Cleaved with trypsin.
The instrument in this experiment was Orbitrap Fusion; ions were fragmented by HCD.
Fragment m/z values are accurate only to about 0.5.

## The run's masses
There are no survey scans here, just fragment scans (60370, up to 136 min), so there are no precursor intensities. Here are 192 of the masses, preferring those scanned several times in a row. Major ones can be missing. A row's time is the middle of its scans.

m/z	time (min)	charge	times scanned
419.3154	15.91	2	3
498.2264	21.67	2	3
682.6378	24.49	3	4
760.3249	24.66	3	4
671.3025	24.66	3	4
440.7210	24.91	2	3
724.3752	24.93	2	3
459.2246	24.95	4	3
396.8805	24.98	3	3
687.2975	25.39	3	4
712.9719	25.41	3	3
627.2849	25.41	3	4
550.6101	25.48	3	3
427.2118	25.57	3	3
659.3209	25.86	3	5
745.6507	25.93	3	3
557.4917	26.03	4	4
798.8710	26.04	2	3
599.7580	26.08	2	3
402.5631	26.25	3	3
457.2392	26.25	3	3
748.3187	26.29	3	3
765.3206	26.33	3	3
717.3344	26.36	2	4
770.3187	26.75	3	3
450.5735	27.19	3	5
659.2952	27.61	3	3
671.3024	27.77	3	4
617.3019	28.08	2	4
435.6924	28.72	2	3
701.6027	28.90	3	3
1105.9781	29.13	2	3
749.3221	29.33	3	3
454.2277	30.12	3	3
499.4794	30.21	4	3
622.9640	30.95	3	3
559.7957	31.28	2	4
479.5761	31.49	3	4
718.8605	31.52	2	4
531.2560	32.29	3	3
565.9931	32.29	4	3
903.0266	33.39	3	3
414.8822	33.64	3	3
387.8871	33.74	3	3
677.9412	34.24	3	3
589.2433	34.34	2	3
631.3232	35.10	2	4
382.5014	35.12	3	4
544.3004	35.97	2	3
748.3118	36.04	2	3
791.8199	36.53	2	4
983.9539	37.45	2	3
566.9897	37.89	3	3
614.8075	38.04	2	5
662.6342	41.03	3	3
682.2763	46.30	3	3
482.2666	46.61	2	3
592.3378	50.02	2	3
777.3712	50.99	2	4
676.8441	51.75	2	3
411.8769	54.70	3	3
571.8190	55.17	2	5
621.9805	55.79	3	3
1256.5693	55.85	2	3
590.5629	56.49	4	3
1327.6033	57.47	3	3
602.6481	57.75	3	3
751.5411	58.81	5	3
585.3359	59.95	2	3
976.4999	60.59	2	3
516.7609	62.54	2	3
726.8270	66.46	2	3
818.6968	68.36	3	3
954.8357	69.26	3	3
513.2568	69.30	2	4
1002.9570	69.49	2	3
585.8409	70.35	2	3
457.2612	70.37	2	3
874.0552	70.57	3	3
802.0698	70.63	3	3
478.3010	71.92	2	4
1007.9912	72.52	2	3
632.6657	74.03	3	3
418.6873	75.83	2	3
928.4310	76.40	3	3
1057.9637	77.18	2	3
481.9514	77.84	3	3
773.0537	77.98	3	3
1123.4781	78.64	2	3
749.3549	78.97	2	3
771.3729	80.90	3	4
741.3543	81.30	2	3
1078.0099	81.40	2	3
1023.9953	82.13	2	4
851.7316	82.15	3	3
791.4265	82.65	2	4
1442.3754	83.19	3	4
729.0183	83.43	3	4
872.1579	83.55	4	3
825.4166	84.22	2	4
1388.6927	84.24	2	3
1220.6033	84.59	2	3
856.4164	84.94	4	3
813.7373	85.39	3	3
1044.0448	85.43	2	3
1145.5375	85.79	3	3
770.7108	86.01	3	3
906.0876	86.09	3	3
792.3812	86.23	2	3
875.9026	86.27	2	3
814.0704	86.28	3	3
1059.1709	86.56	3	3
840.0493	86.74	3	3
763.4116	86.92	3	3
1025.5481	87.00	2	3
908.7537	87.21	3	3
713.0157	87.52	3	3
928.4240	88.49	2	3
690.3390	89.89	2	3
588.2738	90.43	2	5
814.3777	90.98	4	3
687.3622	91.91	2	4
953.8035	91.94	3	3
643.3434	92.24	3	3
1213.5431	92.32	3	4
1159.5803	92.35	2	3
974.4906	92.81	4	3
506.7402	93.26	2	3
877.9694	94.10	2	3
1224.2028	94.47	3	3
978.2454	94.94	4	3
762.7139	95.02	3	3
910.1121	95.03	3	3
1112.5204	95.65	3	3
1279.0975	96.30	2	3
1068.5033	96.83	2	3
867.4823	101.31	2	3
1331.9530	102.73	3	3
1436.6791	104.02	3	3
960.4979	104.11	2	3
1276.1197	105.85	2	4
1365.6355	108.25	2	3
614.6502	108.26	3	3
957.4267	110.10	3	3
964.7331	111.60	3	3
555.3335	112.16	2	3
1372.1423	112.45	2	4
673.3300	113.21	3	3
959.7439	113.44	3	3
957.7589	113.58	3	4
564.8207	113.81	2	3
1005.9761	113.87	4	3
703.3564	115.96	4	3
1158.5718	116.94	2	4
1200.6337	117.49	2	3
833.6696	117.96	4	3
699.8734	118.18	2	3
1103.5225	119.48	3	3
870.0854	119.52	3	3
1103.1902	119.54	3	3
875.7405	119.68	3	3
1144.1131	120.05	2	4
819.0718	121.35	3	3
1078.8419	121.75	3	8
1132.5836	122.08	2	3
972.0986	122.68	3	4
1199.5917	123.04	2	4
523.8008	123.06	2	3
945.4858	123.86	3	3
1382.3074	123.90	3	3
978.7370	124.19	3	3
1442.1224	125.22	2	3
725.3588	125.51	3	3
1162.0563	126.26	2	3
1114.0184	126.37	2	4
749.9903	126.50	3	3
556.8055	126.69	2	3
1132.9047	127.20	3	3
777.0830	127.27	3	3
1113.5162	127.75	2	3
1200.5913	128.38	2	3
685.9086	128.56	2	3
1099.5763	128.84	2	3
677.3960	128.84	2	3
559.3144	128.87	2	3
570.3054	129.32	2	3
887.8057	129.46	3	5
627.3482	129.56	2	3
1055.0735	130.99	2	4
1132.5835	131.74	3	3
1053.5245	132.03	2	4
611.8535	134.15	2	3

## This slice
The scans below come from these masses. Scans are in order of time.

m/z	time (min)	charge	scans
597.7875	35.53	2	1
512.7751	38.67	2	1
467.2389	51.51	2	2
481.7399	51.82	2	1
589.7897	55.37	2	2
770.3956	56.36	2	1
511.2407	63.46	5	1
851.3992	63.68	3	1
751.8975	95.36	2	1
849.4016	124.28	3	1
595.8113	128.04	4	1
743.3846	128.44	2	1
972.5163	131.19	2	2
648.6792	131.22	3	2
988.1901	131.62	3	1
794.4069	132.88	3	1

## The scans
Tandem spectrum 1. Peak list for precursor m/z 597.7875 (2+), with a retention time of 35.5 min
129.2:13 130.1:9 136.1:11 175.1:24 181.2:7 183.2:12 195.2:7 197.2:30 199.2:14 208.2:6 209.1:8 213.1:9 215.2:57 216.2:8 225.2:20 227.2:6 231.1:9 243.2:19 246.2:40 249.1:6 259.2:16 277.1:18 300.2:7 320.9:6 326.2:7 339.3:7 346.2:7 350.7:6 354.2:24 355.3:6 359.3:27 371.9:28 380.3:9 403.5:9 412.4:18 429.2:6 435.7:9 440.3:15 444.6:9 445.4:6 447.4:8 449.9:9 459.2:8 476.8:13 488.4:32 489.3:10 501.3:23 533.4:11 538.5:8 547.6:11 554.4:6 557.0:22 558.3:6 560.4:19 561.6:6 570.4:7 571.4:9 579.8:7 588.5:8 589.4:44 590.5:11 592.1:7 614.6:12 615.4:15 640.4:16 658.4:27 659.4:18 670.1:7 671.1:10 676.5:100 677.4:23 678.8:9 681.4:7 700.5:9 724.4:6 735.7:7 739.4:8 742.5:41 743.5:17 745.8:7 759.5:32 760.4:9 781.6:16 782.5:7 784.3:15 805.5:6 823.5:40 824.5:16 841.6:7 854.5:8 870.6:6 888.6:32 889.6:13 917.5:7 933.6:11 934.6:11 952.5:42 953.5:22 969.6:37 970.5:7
Peaks accounted for: 175.1 = y1+, 246.2 = y2+, 359.3 = y3+, 488.4 = y4+, 589.4 = y5+, 676.5 = y6+, 823.5 = y7+, 412.4 = y7++, 952.5 = y8+, 476.8 = y8++, 533.4 = y9++, 243.2 = b2+, 571.4 = y5-H2O+, 658.4 = y6-H2O+, 805.5 = y7-H2O+, 225.2 = b2-H2O+, 354.2 = b3-H2O+, 501.3 = b4-H2O+, 215.2 = a2+, 489.3 = y4+ 13C, 590.5 = y5+ 13C, 677.4 = y6+ 13C, 824.5 = y7+ 13C, 953.5 = y8+ 13C
Leading candidate: ELEM(+15.99)STEIAR
Estimated confidence: confident

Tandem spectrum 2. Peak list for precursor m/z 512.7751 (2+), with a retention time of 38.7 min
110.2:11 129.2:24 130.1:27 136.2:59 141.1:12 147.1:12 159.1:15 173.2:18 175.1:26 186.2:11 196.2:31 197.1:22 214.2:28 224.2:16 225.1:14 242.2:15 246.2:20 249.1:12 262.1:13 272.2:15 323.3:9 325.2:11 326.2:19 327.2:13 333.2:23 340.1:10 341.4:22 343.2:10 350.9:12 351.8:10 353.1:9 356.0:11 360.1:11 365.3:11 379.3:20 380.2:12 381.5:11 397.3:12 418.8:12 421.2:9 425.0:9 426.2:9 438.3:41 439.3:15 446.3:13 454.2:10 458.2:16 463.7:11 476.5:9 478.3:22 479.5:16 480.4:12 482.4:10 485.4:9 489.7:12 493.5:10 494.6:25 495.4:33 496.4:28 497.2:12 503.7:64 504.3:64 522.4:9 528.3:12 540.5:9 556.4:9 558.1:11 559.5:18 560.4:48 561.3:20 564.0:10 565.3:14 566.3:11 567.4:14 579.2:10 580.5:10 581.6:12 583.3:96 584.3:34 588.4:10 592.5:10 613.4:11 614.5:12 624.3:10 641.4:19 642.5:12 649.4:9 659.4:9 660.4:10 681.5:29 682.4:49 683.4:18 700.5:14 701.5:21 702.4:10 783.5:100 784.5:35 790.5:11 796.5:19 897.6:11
Peaks accounted for: 175.1 = y1+, 333.2 = y3+, 583.3 = y5+, 682.4 = y6+, 783.5 = y7+, 242.2 = b2+, 343.2 = b3+, 565.3 = y5-H2O+, 224.2 = b2-H2O+, 325.2 = b3-H2O+, 326.2 = b3-NH3+, 214.2 = a2+, 503.7 = precursor-H2O++, 136.2 = imm Y, 584.3 = y5+ 13C, 683.4 = y6+ 13C, 784.5 = y7+ 13C
Leading candidate: QLTVSYASR
Estimated confidence: confident

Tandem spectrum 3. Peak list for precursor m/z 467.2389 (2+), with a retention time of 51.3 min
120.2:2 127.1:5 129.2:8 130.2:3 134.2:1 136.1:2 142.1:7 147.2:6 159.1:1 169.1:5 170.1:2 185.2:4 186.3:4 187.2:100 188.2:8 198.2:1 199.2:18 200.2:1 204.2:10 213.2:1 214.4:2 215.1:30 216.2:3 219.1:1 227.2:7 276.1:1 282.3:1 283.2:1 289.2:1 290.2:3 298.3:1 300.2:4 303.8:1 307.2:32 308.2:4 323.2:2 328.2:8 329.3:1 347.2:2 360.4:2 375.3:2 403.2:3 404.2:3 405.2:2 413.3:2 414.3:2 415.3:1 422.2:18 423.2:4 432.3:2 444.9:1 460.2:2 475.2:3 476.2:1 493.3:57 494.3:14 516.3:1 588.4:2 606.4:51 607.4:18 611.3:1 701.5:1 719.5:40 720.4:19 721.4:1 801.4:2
Peaks accounted for: 147.2 = y1+, 204.2 = y2+, 307.2 = y3+, 422.2 = y4+, 493.3 = y5+, 606.4 = y6+, 719.5 = y7+, 215.1 = b2+, 328.2 = b3+, 129.2 = y1-H2O+, 186.3 = y2-H2O+, 290.2 = y3-NH3+, 475.2 = y5-H2O+, 187.2 = a2+, 300.2 = a3+, 494.3 = y5+ 13C, 607.4 = y6+ 13C, 720.4 = y7+ 13C
Leading candidate: DVIIADCGK
Estimated confidence: probable

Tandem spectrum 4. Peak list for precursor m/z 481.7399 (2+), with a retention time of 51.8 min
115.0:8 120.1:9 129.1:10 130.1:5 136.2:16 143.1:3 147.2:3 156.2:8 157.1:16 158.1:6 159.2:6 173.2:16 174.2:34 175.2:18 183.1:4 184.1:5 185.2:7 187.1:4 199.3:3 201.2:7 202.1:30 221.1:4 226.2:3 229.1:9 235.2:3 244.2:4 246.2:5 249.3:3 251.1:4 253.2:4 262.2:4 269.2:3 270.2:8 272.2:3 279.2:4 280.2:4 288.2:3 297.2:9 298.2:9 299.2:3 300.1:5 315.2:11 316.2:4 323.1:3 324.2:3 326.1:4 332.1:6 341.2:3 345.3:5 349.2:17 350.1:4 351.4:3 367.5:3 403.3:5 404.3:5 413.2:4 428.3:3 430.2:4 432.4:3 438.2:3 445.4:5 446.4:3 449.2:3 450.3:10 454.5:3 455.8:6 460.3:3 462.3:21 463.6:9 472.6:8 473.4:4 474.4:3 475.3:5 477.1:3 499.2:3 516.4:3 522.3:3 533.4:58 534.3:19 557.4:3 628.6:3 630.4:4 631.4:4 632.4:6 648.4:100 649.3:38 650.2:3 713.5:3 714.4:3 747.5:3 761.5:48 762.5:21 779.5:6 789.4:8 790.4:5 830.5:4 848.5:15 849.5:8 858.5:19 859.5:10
Peaks accounted for: 175.2 = y1+, 246.2 = y2+, 349.2 = y3+, 462.3 = y4+, 533.4 = y5+, 648.4 = y6+, 761.5 = y7+, 848.5 = y8+, 202.1 = b2+, 315.2 = b3+, 430.2 = b4+, 157.1 = y1-H2O+, 229.1 = y2-NH3+, 630.4 = y6-H2O+, 830.5 = y8-H2O+, 184.1 = b2-H2O+, 185.2 = b2-NH3+, 297.2 = b3-H2O+, 298.2 = b3-NH3+, 413.2 = b4-NH3+, 174.2 = a2+, 472.6 = precursor-H2O++, 350.1 = y3+ 13C, 534.3 = y5+ 13C, 649.3 = y6+ 13C, 762.5 = y7+ 13C, 849.5 = y8+ 13C
Leading candidate: NSLDALCAR
Estimated confidence: probable

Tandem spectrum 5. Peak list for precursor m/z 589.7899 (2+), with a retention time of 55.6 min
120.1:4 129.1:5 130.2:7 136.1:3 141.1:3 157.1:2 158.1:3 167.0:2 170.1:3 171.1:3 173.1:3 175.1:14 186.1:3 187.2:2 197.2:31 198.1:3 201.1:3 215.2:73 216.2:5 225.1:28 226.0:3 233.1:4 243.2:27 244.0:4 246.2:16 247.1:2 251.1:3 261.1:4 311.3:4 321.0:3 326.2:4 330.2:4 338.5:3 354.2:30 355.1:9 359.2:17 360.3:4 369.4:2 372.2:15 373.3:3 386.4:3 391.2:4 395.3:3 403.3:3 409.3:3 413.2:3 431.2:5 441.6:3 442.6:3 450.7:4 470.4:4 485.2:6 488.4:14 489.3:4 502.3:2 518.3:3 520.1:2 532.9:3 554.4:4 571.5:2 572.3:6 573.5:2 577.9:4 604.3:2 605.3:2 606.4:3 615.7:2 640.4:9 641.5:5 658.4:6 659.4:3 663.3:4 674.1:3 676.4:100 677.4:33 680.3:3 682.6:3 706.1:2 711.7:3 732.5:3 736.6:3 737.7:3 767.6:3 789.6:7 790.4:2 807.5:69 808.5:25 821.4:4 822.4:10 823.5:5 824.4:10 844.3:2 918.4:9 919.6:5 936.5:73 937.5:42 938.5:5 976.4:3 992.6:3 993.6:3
Relative to scan 1, this peptide measures about 16.00 Da lighter. Shared peaks include that scan's b2+, y1+, y2+, y3+, y4+ and y6+. Moved by the same mass: that scan's y7+ to 807.5, y8+ to 936.5.
Peaks accounted for: 175.1 = y1+, 246.2 = y2+, 359.2 = y3+, 488.4 = y4+, 676.4 = y6+, 807.5 = y7+, 936.5 = y8+, 243.2 = b2+, 372.2 = b3+, 157.1 = y1-H2O+, 158.1 = y1-NH3+, 658.4 = y6-H2O+, 918.4 = y8-H2O+, 225.1 = b2-H2O+, 354.2 = b3-H2O+, 485.2 = b4-H2O+, 215.2 = a2+, 355.1 = b3-H2O+ 13C, 360.3 = y3+ 13C, 373.3 = b3+ 13C, 489.3 = y4+ 13C, 677.4 = y6+ 13C, 808.5 = y7+ 13C, 937.5 = y8+ 13C
Leading candidate: ELEMSTEIAR
Estimated confidence: confident

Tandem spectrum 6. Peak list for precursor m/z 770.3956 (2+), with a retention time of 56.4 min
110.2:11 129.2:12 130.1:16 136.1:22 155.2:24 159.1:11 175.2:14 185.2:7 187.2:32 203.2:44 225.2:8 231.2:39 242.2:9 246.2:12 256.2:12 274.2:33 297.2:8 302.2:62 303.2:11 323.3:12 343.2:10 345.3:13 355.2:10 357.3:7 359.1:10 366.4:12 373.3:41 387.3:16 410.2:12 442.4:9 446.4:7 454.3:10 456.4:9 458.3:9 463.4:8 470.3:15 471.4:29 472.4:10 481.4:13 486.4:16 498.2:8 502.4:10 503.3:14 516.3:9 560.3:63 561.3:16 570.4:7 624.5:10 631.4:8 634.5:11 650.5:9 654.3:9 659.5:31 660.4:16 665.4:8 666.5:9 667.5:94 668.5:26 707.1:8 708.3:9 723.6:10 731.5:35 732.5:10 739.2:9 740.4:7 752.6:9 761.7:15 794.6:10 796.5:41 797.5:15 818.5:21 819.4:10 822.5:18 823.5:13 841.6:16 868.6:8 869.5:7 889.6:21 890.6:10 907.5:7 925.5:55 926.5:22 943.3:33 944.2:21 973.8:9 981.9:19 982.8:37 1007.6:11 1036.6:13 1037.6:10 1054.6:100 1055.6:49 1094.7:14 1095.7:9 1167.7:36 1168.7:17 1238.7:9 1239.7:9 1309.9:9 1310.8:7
Peaks accounted for: 187.2 = y2+, 471.4 = y4+, 570.4 = y5+, 667.5 = y6+, 796.5 = y7+, 925.5 = y8+, 463.4 = y8++, 1054.6 = y9+, 1167.7 = y10+, 1238.7 = y11+, 1309.9 = y12+, 231.2 = b2+, 302.2 = b3+, 373.3 = b4+, 486.4 = b5+, 297.2 = y3-H2O+, 650.5 = y6-NH3+, 907.5 = y8-H2O+, 1036.6 = y9-H2O+, 355.2 = b4-H2O+, 203.2 = a2+, 274.2 = a3+, 345.3 = a4+, 458.3 = a5+, 454.3 = y4-NH3+ or y8-H2O++, 761.7 = precursor-H2O++, 472.4 = y4+ 13C, 668.5 = y6+ 13C, 797.5 = y7+ 13C, 926.5 = y8+ 13C, 1055.6 = y9+ 13C, 1168.7 = y10+ 13C, 1239.7 = y11+ 13C, 1310.8 = y12+ 13C
Leading candidate: VMAAIEEEPVRQPA
Estimated confidence: confident

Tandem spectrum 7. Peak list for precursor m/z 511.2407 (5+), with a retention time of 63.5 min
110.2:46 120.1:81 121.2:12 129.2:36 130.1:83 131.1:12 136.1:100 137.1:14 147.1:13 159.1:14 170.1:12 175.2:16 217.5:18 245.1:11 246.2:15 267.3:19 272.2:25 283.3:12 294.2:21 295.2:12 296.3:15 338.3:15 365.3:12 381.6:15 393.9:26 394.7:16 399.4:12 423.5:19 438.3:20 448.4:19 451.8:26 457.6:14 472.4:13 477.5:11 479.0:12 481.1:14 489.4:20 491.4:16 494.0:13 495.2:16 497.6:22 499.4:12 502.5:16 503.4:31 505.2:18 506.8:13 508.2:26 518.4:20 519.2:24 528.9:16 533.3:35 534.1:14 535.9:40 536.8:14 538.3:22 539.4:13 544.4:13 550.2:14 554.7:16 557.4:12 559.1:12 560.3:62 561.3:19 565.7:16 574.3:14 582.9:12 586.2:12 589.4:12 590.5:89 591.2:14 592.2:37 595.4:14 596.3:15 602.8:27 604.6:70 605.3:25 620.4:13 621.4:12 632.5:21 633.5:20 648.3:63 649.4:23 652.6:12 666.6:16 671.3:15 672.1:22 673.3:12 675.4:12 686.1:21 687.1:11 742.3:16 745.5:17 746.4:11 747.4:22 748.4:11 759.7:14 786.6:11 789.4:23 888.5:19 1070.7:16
Peaks accounted for: 147.1 = y1+, 294.2 = y2+, 538.3 = y4+, 675.4 = y5+, 789.4 = y6+, 888.5 = y7+, 592.2 = y9++, 519.2 = b5+, 648.3 = b6+, 747.4 = b7+, 535.9 = b10++, 604.6 = b11++, 686.1 = b12++, 129.2 = y1-H2O+, 130.1 = y1-NH3+, 110.2 = imm H, 120.1 = imm F, 136.1 = imm Y, 649.4 = b6+ 13C, 748.4 = b7+ 13C
Leading candidate: (-17.03)-QPRPGEVHGEHYFFVNHDEFK
Estimated confidence: confident

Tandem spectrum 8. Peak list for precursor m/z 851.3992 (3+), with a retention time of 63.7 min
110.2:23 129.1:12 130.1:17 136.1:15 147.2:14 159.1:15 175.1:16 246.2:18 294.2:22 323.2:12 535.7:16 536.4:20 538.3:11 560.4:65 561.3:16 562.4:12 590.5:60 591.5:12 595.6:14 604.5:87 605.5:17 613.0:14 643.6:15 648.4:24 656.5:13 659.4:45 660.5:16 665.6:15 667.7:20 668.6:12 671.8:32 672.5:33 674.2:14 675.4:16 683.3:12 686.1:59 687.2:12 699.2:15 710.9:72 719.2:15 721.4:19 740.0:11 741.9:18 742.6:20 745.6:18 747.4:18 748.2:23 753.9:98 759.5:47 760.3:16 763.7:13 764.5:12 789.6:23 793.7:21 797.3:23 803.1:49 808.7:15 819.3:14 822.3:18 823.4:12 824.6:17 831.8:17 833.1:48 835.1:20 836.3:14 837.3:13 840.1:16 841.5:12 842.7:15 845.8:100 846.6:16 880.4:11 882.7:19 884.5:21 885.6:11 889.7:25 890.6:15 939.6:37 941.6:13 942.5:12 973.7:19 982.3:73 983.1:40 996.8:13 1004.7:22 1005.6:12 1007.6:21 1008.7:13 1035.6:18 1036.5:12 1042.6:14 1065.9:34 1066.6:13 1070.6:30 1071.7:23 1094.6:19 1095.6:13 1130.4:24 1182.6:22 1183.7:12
Same neutral mass as scan 7, in a different charge state and at about the same time. Shared peaks include scan 7's b6+, b7+, b11++, b12++, y1+, y2+, y4+ and y5+.
Peaks accounted for: 147.2 = y1+, 294.2 = y2+, 538.3 = y4+, 675.4 = y5+, 1035.6 = y8+, 1182.6 = y9+, 741.9 = y11++, 835.1 = y13++, 1094.6 = y18++, 648.4 = b6+, 747.4 = b7+, 884.5 = b8+, 941.6 = b9+, 1070.6 = b10+, 604.5 = b11++, 686.1 = b12++, 759.5 = b13++, 833.1 = b14++, 882.7 = b15++, 939.6 = b16++, 672.5 = b17+++, 1065.9 = b18++, 710.9 = b18+++, 1130.4 = b19++, 753.9 = b19+++, 803.1 = b20+++, 845.8 = precursor-H2O+++, 110.2 = imm H, 136.1 = imm Y, 885.6 = b8+ 13C, 1036.5 = y8+ 13C, 1071.7 = b10+ 13C, 1183.7 = y9+ 13C
Leading candidate: (-17.03)-QPRPGEVHGEHYFFVNHDEFK
Estimated confidence: confident

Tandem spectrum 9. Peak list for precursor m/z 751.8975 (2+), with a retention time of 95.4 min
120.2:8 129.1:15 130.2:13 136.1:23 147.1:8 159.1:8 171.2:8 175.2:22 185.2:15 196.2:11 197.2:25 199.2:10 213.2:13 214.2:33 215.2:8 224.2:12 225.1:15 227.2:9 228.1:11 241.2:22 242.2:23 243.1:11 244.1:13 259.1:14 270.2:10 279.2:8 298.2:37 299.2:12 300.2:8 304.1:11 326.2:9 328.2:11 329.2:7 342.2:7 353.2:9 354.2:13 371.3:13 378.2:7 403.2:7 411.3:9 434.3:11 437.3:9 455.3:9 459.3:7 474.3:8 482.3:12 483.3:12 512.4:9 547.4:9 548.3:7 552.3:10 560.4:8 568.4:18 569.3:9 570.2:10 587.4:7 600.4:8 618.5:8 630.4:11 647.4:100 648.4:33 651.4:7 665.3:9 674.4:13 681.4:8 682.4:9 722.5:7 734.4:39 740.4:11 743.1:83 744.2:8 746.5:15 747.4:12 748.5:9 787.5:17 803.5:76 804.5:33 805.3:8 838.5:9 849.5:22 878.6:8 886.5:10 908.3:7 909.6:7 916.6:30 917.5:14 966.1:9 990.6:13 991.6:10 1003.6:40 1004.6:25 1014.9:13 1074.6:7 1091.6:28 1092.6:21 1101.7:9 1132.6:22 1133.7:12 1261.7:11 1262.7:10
Peaks accounted for: 175.2 = y1+, 437.3 = y3+, 647.4 = y5+, 746.5 = y6+, 803.5 = y7+, 916.6 = y8+, 1003.6 = y9+, 1132.6 = y10+, 1261.7 = y11+, 242.2 = b2+, 371.3 = b3+, 587.4 = b5+, 630.4 = y5-NH3+, 224.2 = b2-H2O+, 225.1 = b2-NH3+, 353.2 = b3-H2O+, 354.2 = b3-NH3+, 482.3 = b4-H2O+, 570.2 = b5-NH3+, 682.4 = b6-H2O+, 740.4 = b7-NH3+, 838.5 = b8-H2O+, 214.2 = a2+, 743.1 = precursor-H2O++, 120.2 = imm F, 648.4 = y5+ 13C, 804.5 = y7+ 13C, 917.5 = y8+ 13C, 1004.6 = y9+ 13C, 1133.7 = y10+ 13C, 1262.7 = y11+ 13C
Leading candidate: QLEESLGVPLFDR
Estimated confidence: confident

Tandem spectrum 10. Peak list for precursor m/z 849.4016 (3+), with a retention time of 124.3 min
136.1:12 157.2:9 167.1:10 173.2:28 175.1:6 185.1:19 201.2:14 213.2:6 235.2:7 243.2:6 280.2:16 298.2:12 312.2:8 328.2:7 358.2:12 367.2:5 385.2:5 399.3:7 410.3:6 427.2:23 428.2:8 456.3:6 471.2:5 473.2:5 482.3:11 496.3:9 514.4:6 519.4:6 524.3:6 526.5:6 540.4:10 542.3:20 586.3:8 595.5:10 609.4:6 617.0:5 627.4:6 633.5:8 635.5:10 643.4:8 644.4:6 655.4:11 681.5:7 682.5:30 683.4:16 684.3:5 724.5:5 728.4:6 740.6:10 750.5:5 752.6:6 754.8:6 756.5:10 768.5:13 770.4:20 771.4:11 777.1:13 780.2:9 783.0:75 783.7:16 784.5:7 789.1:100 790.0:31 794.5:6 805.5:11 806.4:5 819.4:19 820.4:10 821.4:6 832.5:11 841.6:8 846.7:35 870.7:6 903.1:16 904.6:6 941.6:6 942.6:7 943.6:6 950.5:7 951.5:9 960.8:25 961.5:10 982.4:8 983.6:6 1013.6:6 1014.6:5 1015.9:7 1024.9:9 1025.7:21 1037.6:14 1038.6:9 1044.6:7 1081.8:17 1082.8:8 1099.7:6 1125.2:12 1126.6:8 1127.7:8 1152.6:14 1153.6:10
Peaks accounted for: 175.1 = y1+, 213.2 = y3++, 482.3 = y4+, 595.5 = y5+, 682.5 = y6+, 819.4 = y7+, 410.3 = y7++, 950.5 = y8+, 1037.6 = y9+, 519.4 = y9++, 1152.6 = y10+, 633.5 = y11++, 740.6 = y13++, 789.1 = y14++, 846.7 = y15++, 903.1 = y16++, 960.8 = y17++, 1081.8 = y19++, 1125.2 = y20++, 783.0 = y21+++, 201.2 = b2+, 298.2 = b3+, 385.2 = b4+, 627.4 = b6+, 157.2 = y1-H2O+, 951.5 = y17-H2O++, 280.2 = b3-H2O+, 367.2 = b4-H2O+, 609.4 = b6-H2O+, 724.5 = b7-H2O+, 173.2 = a2+, 683.4 = y6+ 13C, 820.4 = y7+ 13C, 1038.6 = y9+ 13C, 1153.6 = y10+ 13C
Leading candidate: SLPSLEDIDPDVLDSMHSLGCFR
Estimated confidence: probable

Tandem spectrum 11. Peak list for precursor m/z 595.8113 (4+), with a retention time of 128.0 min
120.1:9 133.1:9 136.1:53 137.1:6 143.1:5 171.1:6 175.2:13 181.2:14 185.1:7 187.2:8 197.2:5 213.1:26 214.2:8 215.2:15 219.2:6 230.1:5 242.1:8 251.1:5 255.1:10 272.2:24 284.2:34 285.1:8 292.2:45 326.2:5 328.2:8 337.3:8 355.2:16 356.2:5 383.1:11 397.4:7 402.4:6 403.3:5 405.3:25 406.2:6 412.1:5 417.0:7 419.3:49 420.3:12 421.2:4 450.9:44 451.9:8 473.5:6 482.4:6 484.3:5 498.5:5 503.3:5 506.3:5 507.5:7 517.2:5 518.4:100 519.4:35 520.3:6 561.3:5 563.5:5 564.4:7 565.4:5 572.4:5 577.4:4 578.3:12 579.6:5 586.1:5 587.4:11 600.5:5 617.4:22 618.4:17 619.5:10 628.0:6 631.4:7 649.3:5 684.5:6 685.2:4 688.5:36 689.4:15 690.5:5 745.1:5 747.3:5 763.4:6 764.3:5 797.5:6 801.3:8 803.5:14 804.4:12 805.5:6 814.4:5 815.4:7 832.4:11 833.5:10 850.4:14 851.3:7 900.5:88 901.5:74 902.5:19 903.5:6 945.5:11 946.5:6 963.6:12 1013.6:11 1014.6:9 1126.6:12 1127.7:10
Peaks accounted for: 175.2 = y1+, 272.2 = y2+, 419.3 = y3+, 518.4 = y4+, 617.4 = y5+, 688.5 = y6+, 803.5 = y7+, 900.5 = y8+, 450.9 = y8++, 1013.6 = y9+, 215.2 = b2+, 649.3 = b6+, 763.4 = b7+, 850.4 = b8+, 963.6 = b9+, 684.5 = b12++, 255.1 = y2-NH3+, 197.2 = b2-H2O+, 328.2 = b3-H2O+, 631.4 = b6-H2O+, 832.4 = b8-H2O+, 945.5 = b9-H2O+, 187.2 = a2+, 405.3 = a4+, 1126.6 = y10+ or b10+, 120.1 = imm F, 136.1 = imm Y, 420.3 = y3+ 13C, 519.4 = y4+ 13C, 689.4 = y6+ 13C, 851.3 = b8+ 13C, 1014.6 = y9+ 13C
Leading candidate: LTMSTDNSIYQLLPDAVVFPR
Estimated confidence: confident

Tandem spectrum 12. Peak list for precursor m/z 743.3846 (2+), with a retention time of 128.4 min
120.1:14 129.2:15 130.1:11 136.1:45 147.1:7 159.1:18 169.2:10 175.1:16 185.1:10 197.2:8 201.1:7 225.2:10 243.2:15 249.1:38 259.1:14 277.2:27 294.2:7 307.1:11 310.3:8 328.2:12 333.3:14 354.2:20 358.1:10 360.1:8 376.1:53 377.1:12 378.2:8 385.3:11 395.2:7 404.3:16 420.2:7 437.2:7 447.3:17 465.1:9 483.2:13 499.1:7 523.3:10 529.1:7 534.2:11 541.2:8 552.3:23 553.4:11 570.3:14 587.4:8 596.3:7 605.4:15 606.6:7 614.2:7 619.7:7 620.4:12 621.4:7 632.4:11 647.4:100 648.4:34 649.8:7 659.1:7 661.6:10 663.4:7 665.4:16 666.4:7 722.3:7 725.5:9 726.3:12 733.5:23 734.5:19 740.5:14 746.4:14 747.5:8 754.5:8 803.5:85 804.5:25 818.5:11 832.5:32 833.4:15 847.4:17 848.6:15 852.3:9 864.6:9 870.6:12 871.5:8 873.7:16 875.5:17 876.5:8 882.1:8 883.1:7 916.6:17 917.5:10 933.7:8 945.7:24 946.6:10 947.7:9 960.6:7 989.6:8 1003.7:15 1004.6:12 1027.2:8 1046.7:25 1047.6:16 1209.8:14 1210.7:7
Relative to scan 9, the neutral mass is about 17.03 Da lighter. Recurring here: scan 9's y1+, y3+, y5+, y6+, y7+, y8+ and y9+. Moved by the same mass: that scan's b2+ to 225.2, b3+ to 354.2, b5+ to 570.3.
Peaks accounted for: 175.1 = y1+, 437.2 = y3+, 647.4 = y5+, 746.4 = y6+, 803.5 = y7+, 916.6 = y8+, 1003.7 = y9+, 225.2 = b2+, 354.2 = b3+, 483.2 = b4+, 570.3 = b5+, 740.5 = b7+, 420.2 = y3-NH3+, 465.1 = b4-H2O+, 552.3 = b5-H2O+, 665.4 = b6-H2O+, 722.3 = b7-H2O+, 197.2 = a2+, 120.1 = imm F, 553.4 = b5-H2O+ 13C, 648.4 = y5+ 13C, 747.5 = y6+ 13C, 804.5 = y7+ 13C, 917.5 = y8+ 13C, 1004.6 = y9+ 13C
Leading candidate: (-17.03)-QLEESLGVPLFDR
Estimated confidence: confident

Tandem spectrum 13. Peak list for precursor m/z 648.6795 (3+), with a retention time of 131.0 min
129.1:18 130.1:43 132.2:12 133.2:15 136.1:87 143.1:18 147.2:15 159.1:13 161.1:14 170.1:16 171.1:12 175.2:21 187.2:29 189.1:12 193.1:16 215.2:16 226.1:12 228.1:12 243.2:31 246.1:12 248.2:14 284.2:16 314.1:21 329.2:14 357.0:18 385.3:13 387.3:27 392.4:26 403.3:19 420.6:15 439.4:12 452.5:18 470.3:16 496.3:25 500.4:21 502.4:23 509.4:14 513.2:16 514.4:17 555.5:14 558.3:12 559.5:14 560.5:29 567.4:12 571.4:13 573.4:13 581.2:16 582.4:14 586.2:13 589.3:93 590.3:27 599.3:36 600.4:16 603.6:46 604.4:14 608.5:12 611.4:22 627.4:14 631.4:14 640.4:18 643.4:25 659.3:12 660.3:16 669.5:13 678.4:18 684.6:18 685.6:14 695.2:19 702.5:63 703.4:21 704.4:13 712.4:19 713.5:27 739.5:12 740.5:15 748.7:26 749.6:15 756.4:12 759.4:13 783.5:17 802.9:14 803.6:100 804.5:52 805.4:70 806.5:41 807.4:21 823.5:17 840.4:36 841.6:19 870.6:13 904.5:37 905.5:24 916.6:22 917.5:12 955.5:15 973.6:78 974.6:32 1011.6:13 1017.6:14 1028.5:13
Peaks accounted for: 175.2 = y1+, 387.3 = y3+, 502.4 = y4+, 589.3 = y5+, 702.5 = y6+, 803.6 = y7+, 916.6 = y8+, 973.6 = y9+, 243.2 = b2+, 314.1 = b3+, 385.3 = b4+, 500.4 = b5+, 599.3 = b6+, 712.4 = b7+, 783.5 = b8+, 840.4 = b9+, 1028.5 = b11+, 678.4 = b14++, 226.1 = b2-NH3+, 215.2 = a2+, 590.3 = y5+ 13C, 600.4 = b6+ 13C, 703.4 = y6+ 13C, 804.5 = y7+ 13C, 841.6 = b9+ 13C, 917.5 = y8+ 13C, 974.6 = y9+ 13C
Leading candidate: NQAADVLAGMGLTISDLVR
Estimated confidence: confident

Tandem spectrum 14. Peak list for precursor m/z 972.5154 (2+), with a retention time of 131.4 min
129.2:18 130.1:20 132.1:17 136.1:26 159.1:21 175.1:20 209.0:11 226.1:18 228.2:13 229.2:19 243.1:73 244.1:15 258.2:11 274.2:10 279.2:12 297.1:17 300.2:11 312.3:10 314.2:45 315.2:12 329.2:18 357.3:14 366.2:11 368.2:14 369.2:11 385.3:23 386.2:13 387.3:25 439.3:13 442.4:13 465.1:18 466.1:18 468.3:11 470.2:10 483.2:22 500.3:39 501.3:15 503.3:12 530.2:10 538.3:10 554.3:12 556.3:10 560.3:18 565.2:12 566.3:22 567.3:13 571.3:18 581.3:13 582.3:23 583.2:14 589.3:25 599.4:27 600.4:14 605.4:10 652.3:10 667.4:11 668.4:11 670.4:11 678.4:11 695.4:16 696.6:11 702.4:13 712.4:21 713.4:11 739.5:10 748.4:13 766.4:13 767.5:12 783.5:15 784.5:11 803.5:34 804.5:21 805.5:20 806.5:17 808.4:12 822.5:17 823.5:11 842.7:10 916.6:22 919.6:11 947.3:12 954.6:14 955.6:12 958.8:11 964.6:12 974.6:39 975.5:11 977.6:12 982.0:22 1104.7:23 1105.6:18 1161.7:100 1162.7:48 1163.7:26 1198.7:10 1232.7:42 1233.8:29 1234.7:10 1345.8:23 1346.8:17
The same neutral mass as scan 13, at another charge and at about the same time. The peaks in common include that scan's b7+, b8+, y1+, y3+, y5+, y6+, y7+ and y8+.
Peaks accounted for: 175.1 = y1+, 274.2 = y2+, 387.3 = y3+, 589.3 = y5+, 702.4 = y6+, 803.5 = y7+, 916.6 = y8+, 1104.7 = y10+, 1161.7 = y11+, 1232.7 = y12+, 1345.8 = y13+, 243.1 = b2+, 314.2 = b3+, 385.3 = b4+, 500.3 = b5+, 599.4 = b6+, 712.4 = b7+, 783.5 = b8+, 226.1 = b2-NH3+, 297.1 = b3-NH3+, 368.2 = b4-NH3+, 483.2 = b5-NH3+, 581.3 = b6-H2O+, 582.3 = b6-NH3+, 695.4 = b7-NH3+, 766.4 = b8-NH3+, 822.5 = b9-H2O+, 357.3 = a4+, 501.3 = b5+ 13C, 600.4 = b6+ 13C, 713.4 = b7+ 13C, 804.5 = y7+ 13C, 823.5 = b9-H2O+ 13C, 1105.6 = y10+ 13C, 1162.7 = y11+ 13C, 1233.8 = y12+ 13C, 1346.8 = y13+ 13C
Leading candidate: NQAADVLAGMGLTISDLVR
Estimated confidence: confident

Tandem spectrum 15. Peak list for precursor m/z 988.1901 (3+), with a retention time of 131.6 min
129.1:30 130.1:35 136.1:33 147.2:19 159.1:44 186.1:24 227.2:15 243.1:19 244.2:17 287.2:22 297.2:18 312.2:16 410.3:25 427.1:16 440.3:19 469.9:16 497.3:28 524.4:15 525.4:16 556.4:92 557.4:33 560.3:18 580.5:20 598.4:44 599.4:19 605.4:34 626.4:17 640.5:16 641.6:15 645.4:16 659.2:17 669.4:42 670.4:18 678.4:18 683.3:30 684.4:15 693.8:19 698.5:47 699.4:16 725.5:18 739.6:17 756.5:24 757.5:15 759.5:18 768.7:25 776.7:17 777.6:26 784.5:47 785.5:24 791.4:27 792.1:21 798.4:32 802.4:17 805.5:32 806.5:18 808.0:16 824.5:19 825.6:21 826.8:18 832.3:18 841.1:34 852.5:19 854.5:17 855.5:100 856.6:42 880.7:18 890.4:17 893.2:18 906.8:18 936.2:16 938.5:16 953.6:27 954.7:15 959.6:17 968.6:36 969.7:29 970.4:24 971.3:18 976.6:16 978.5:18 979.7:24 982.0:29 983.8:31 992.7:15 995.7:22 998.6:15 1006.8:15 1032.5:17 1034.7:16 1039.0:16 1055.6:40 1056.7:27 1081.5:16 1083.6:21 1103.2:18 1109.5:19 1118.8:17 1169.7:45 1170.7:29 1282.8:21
Peaks accounted for: 147.2 = y1+, 556.4 = y5+, 669.4 = y6+, 784.5 = y7+, 855.5 = y8+, 968.6 = y9+, 1055.6 = y10+, 1169.7 = y11+, 1282.8 = y12+, 1034.7 = y19++, 287.2 = b3+, 497.3 = b5+, 598.4 = b6+, 824.5 = b8+, 605.4 = b12++, 698.5 = b14++, 791.4 = b15++, 841.1 = b16++, 129.1 = y1-H2O+, 678.4 = b7-NH3+, 557.4 = y5+ 13C, 599.4 = b6+ 13C, 670.4 = y6+ 13C, 785.5 = y7+ 13C, 856.6 = y8+ 13C, 1056.7 = y10+ 13C, 1170.7 = y11+ 13C
Leading candidate: TGKPITPEAENAADWVLNSLADLPQAIK
Estimated confidence: confident

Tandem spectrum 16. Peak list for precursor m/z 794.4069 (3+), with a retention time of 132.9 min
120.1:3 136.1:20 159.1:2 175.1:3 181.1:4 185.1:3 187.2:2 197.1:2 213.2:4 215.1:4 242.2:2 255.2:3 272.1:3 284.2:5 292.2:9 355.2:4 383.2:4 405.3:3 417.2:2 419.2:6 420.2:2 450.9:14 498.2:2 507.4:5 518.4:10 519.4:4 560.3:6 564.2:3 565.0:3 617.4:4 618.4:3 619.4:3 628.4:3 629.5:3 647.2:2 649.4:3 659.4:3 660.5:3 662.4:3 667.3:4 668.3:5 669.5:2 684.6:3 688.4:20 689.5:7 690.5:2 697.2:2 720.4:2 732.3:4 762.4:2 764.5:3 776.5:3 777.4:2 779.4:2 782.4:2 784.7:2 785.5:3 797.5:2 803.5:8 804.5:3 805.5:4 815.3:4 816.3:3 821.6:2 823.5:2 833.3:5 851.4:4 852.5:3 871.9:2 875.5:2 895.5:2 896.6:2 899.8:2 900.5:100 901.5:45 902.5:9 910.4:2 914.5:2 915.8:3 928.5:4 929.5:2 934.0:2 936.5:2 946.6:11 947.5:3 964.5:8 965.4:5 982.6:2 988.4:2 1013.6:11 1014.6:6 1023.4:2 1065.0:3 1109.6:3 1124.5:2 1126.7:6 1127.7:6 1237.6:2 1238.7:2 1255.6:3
Compared with scan 11, this peptide measures about 0.98 Da heavier. The peaks in common include that scan's y3+, y4+, y5+, y6+, y7+, y8+, y8++ and y9+.
Peaks accounted for: 175.1 = y1+, 272.1 = y2+, 419.2 = y3+, 518.4 = y4+, 617.4 = y5+, 688.4 = y6+, 803.5 = y7+, 900.5 = y8+, 450.9 = y8++, 1013.6 = y9+, 1126.7 = y10+, 215.1 = b2+, 649.4 = b6+, 851.4 = b8+, 964.5 = b9+, 1255.6 = b11+, 255.2 = y2-NH3+, 197.1 = b2-H2O+, 833.3 = b8-H2O+, 946.6 = b9-H2O+, 187.2 = a2+, 120.1 = imm F, 136.1 = imm Y, 420.2 = y3+ 13C, 519.4 = y4+ 13C, 689.5 = y6+ 13C, 804.5 = y7+ 13C, 901.5 = y8+ 13C, 965.4 = b9+ 13C, 1014.6 = y9+ 13C
Leading candidate: LTMSTDN(+0.98)SIYQLLPDAVVFPR
Estimated confidence: probable

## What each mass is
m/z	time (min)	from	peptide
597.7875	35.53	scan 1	ELEM(+15.99)STEIAR
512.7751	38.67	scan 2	QLTVSYASR
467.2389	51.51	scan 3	DVIIADCGK
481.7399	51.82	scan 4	NSLDALCAR
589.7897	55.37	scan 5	ELEMSTEIAR
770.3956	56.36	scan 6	VMAAIEEEPVRQPA
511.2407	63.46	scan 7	(-17.03)-QPRPGEVHGEHYFFVNHDEFK
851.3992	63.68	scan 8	(-17.03)-QPRPGEVHGEHYFFVNHDEFK
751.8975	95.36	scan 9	QLEESLGVPLFDR
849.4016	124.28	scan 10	SLPSLEDIDPDVLDSMHSLGCFR
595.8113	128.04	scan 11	LTMSTDNSIYQLLPDAVVFPR
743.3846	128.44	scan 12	(-17.03)-QLEESLGVPLFDR
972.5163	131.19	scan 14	NQAADVLAGMGLTISDLVR
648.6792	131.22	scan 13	NQAADVLAGMGLTISDLVR
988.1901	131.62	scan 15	TGKPITPEAENAADWVLNSLADLPQAIK
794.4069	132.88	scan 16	LTMSTDN(+0.98)SIYQLLPDAVVFPR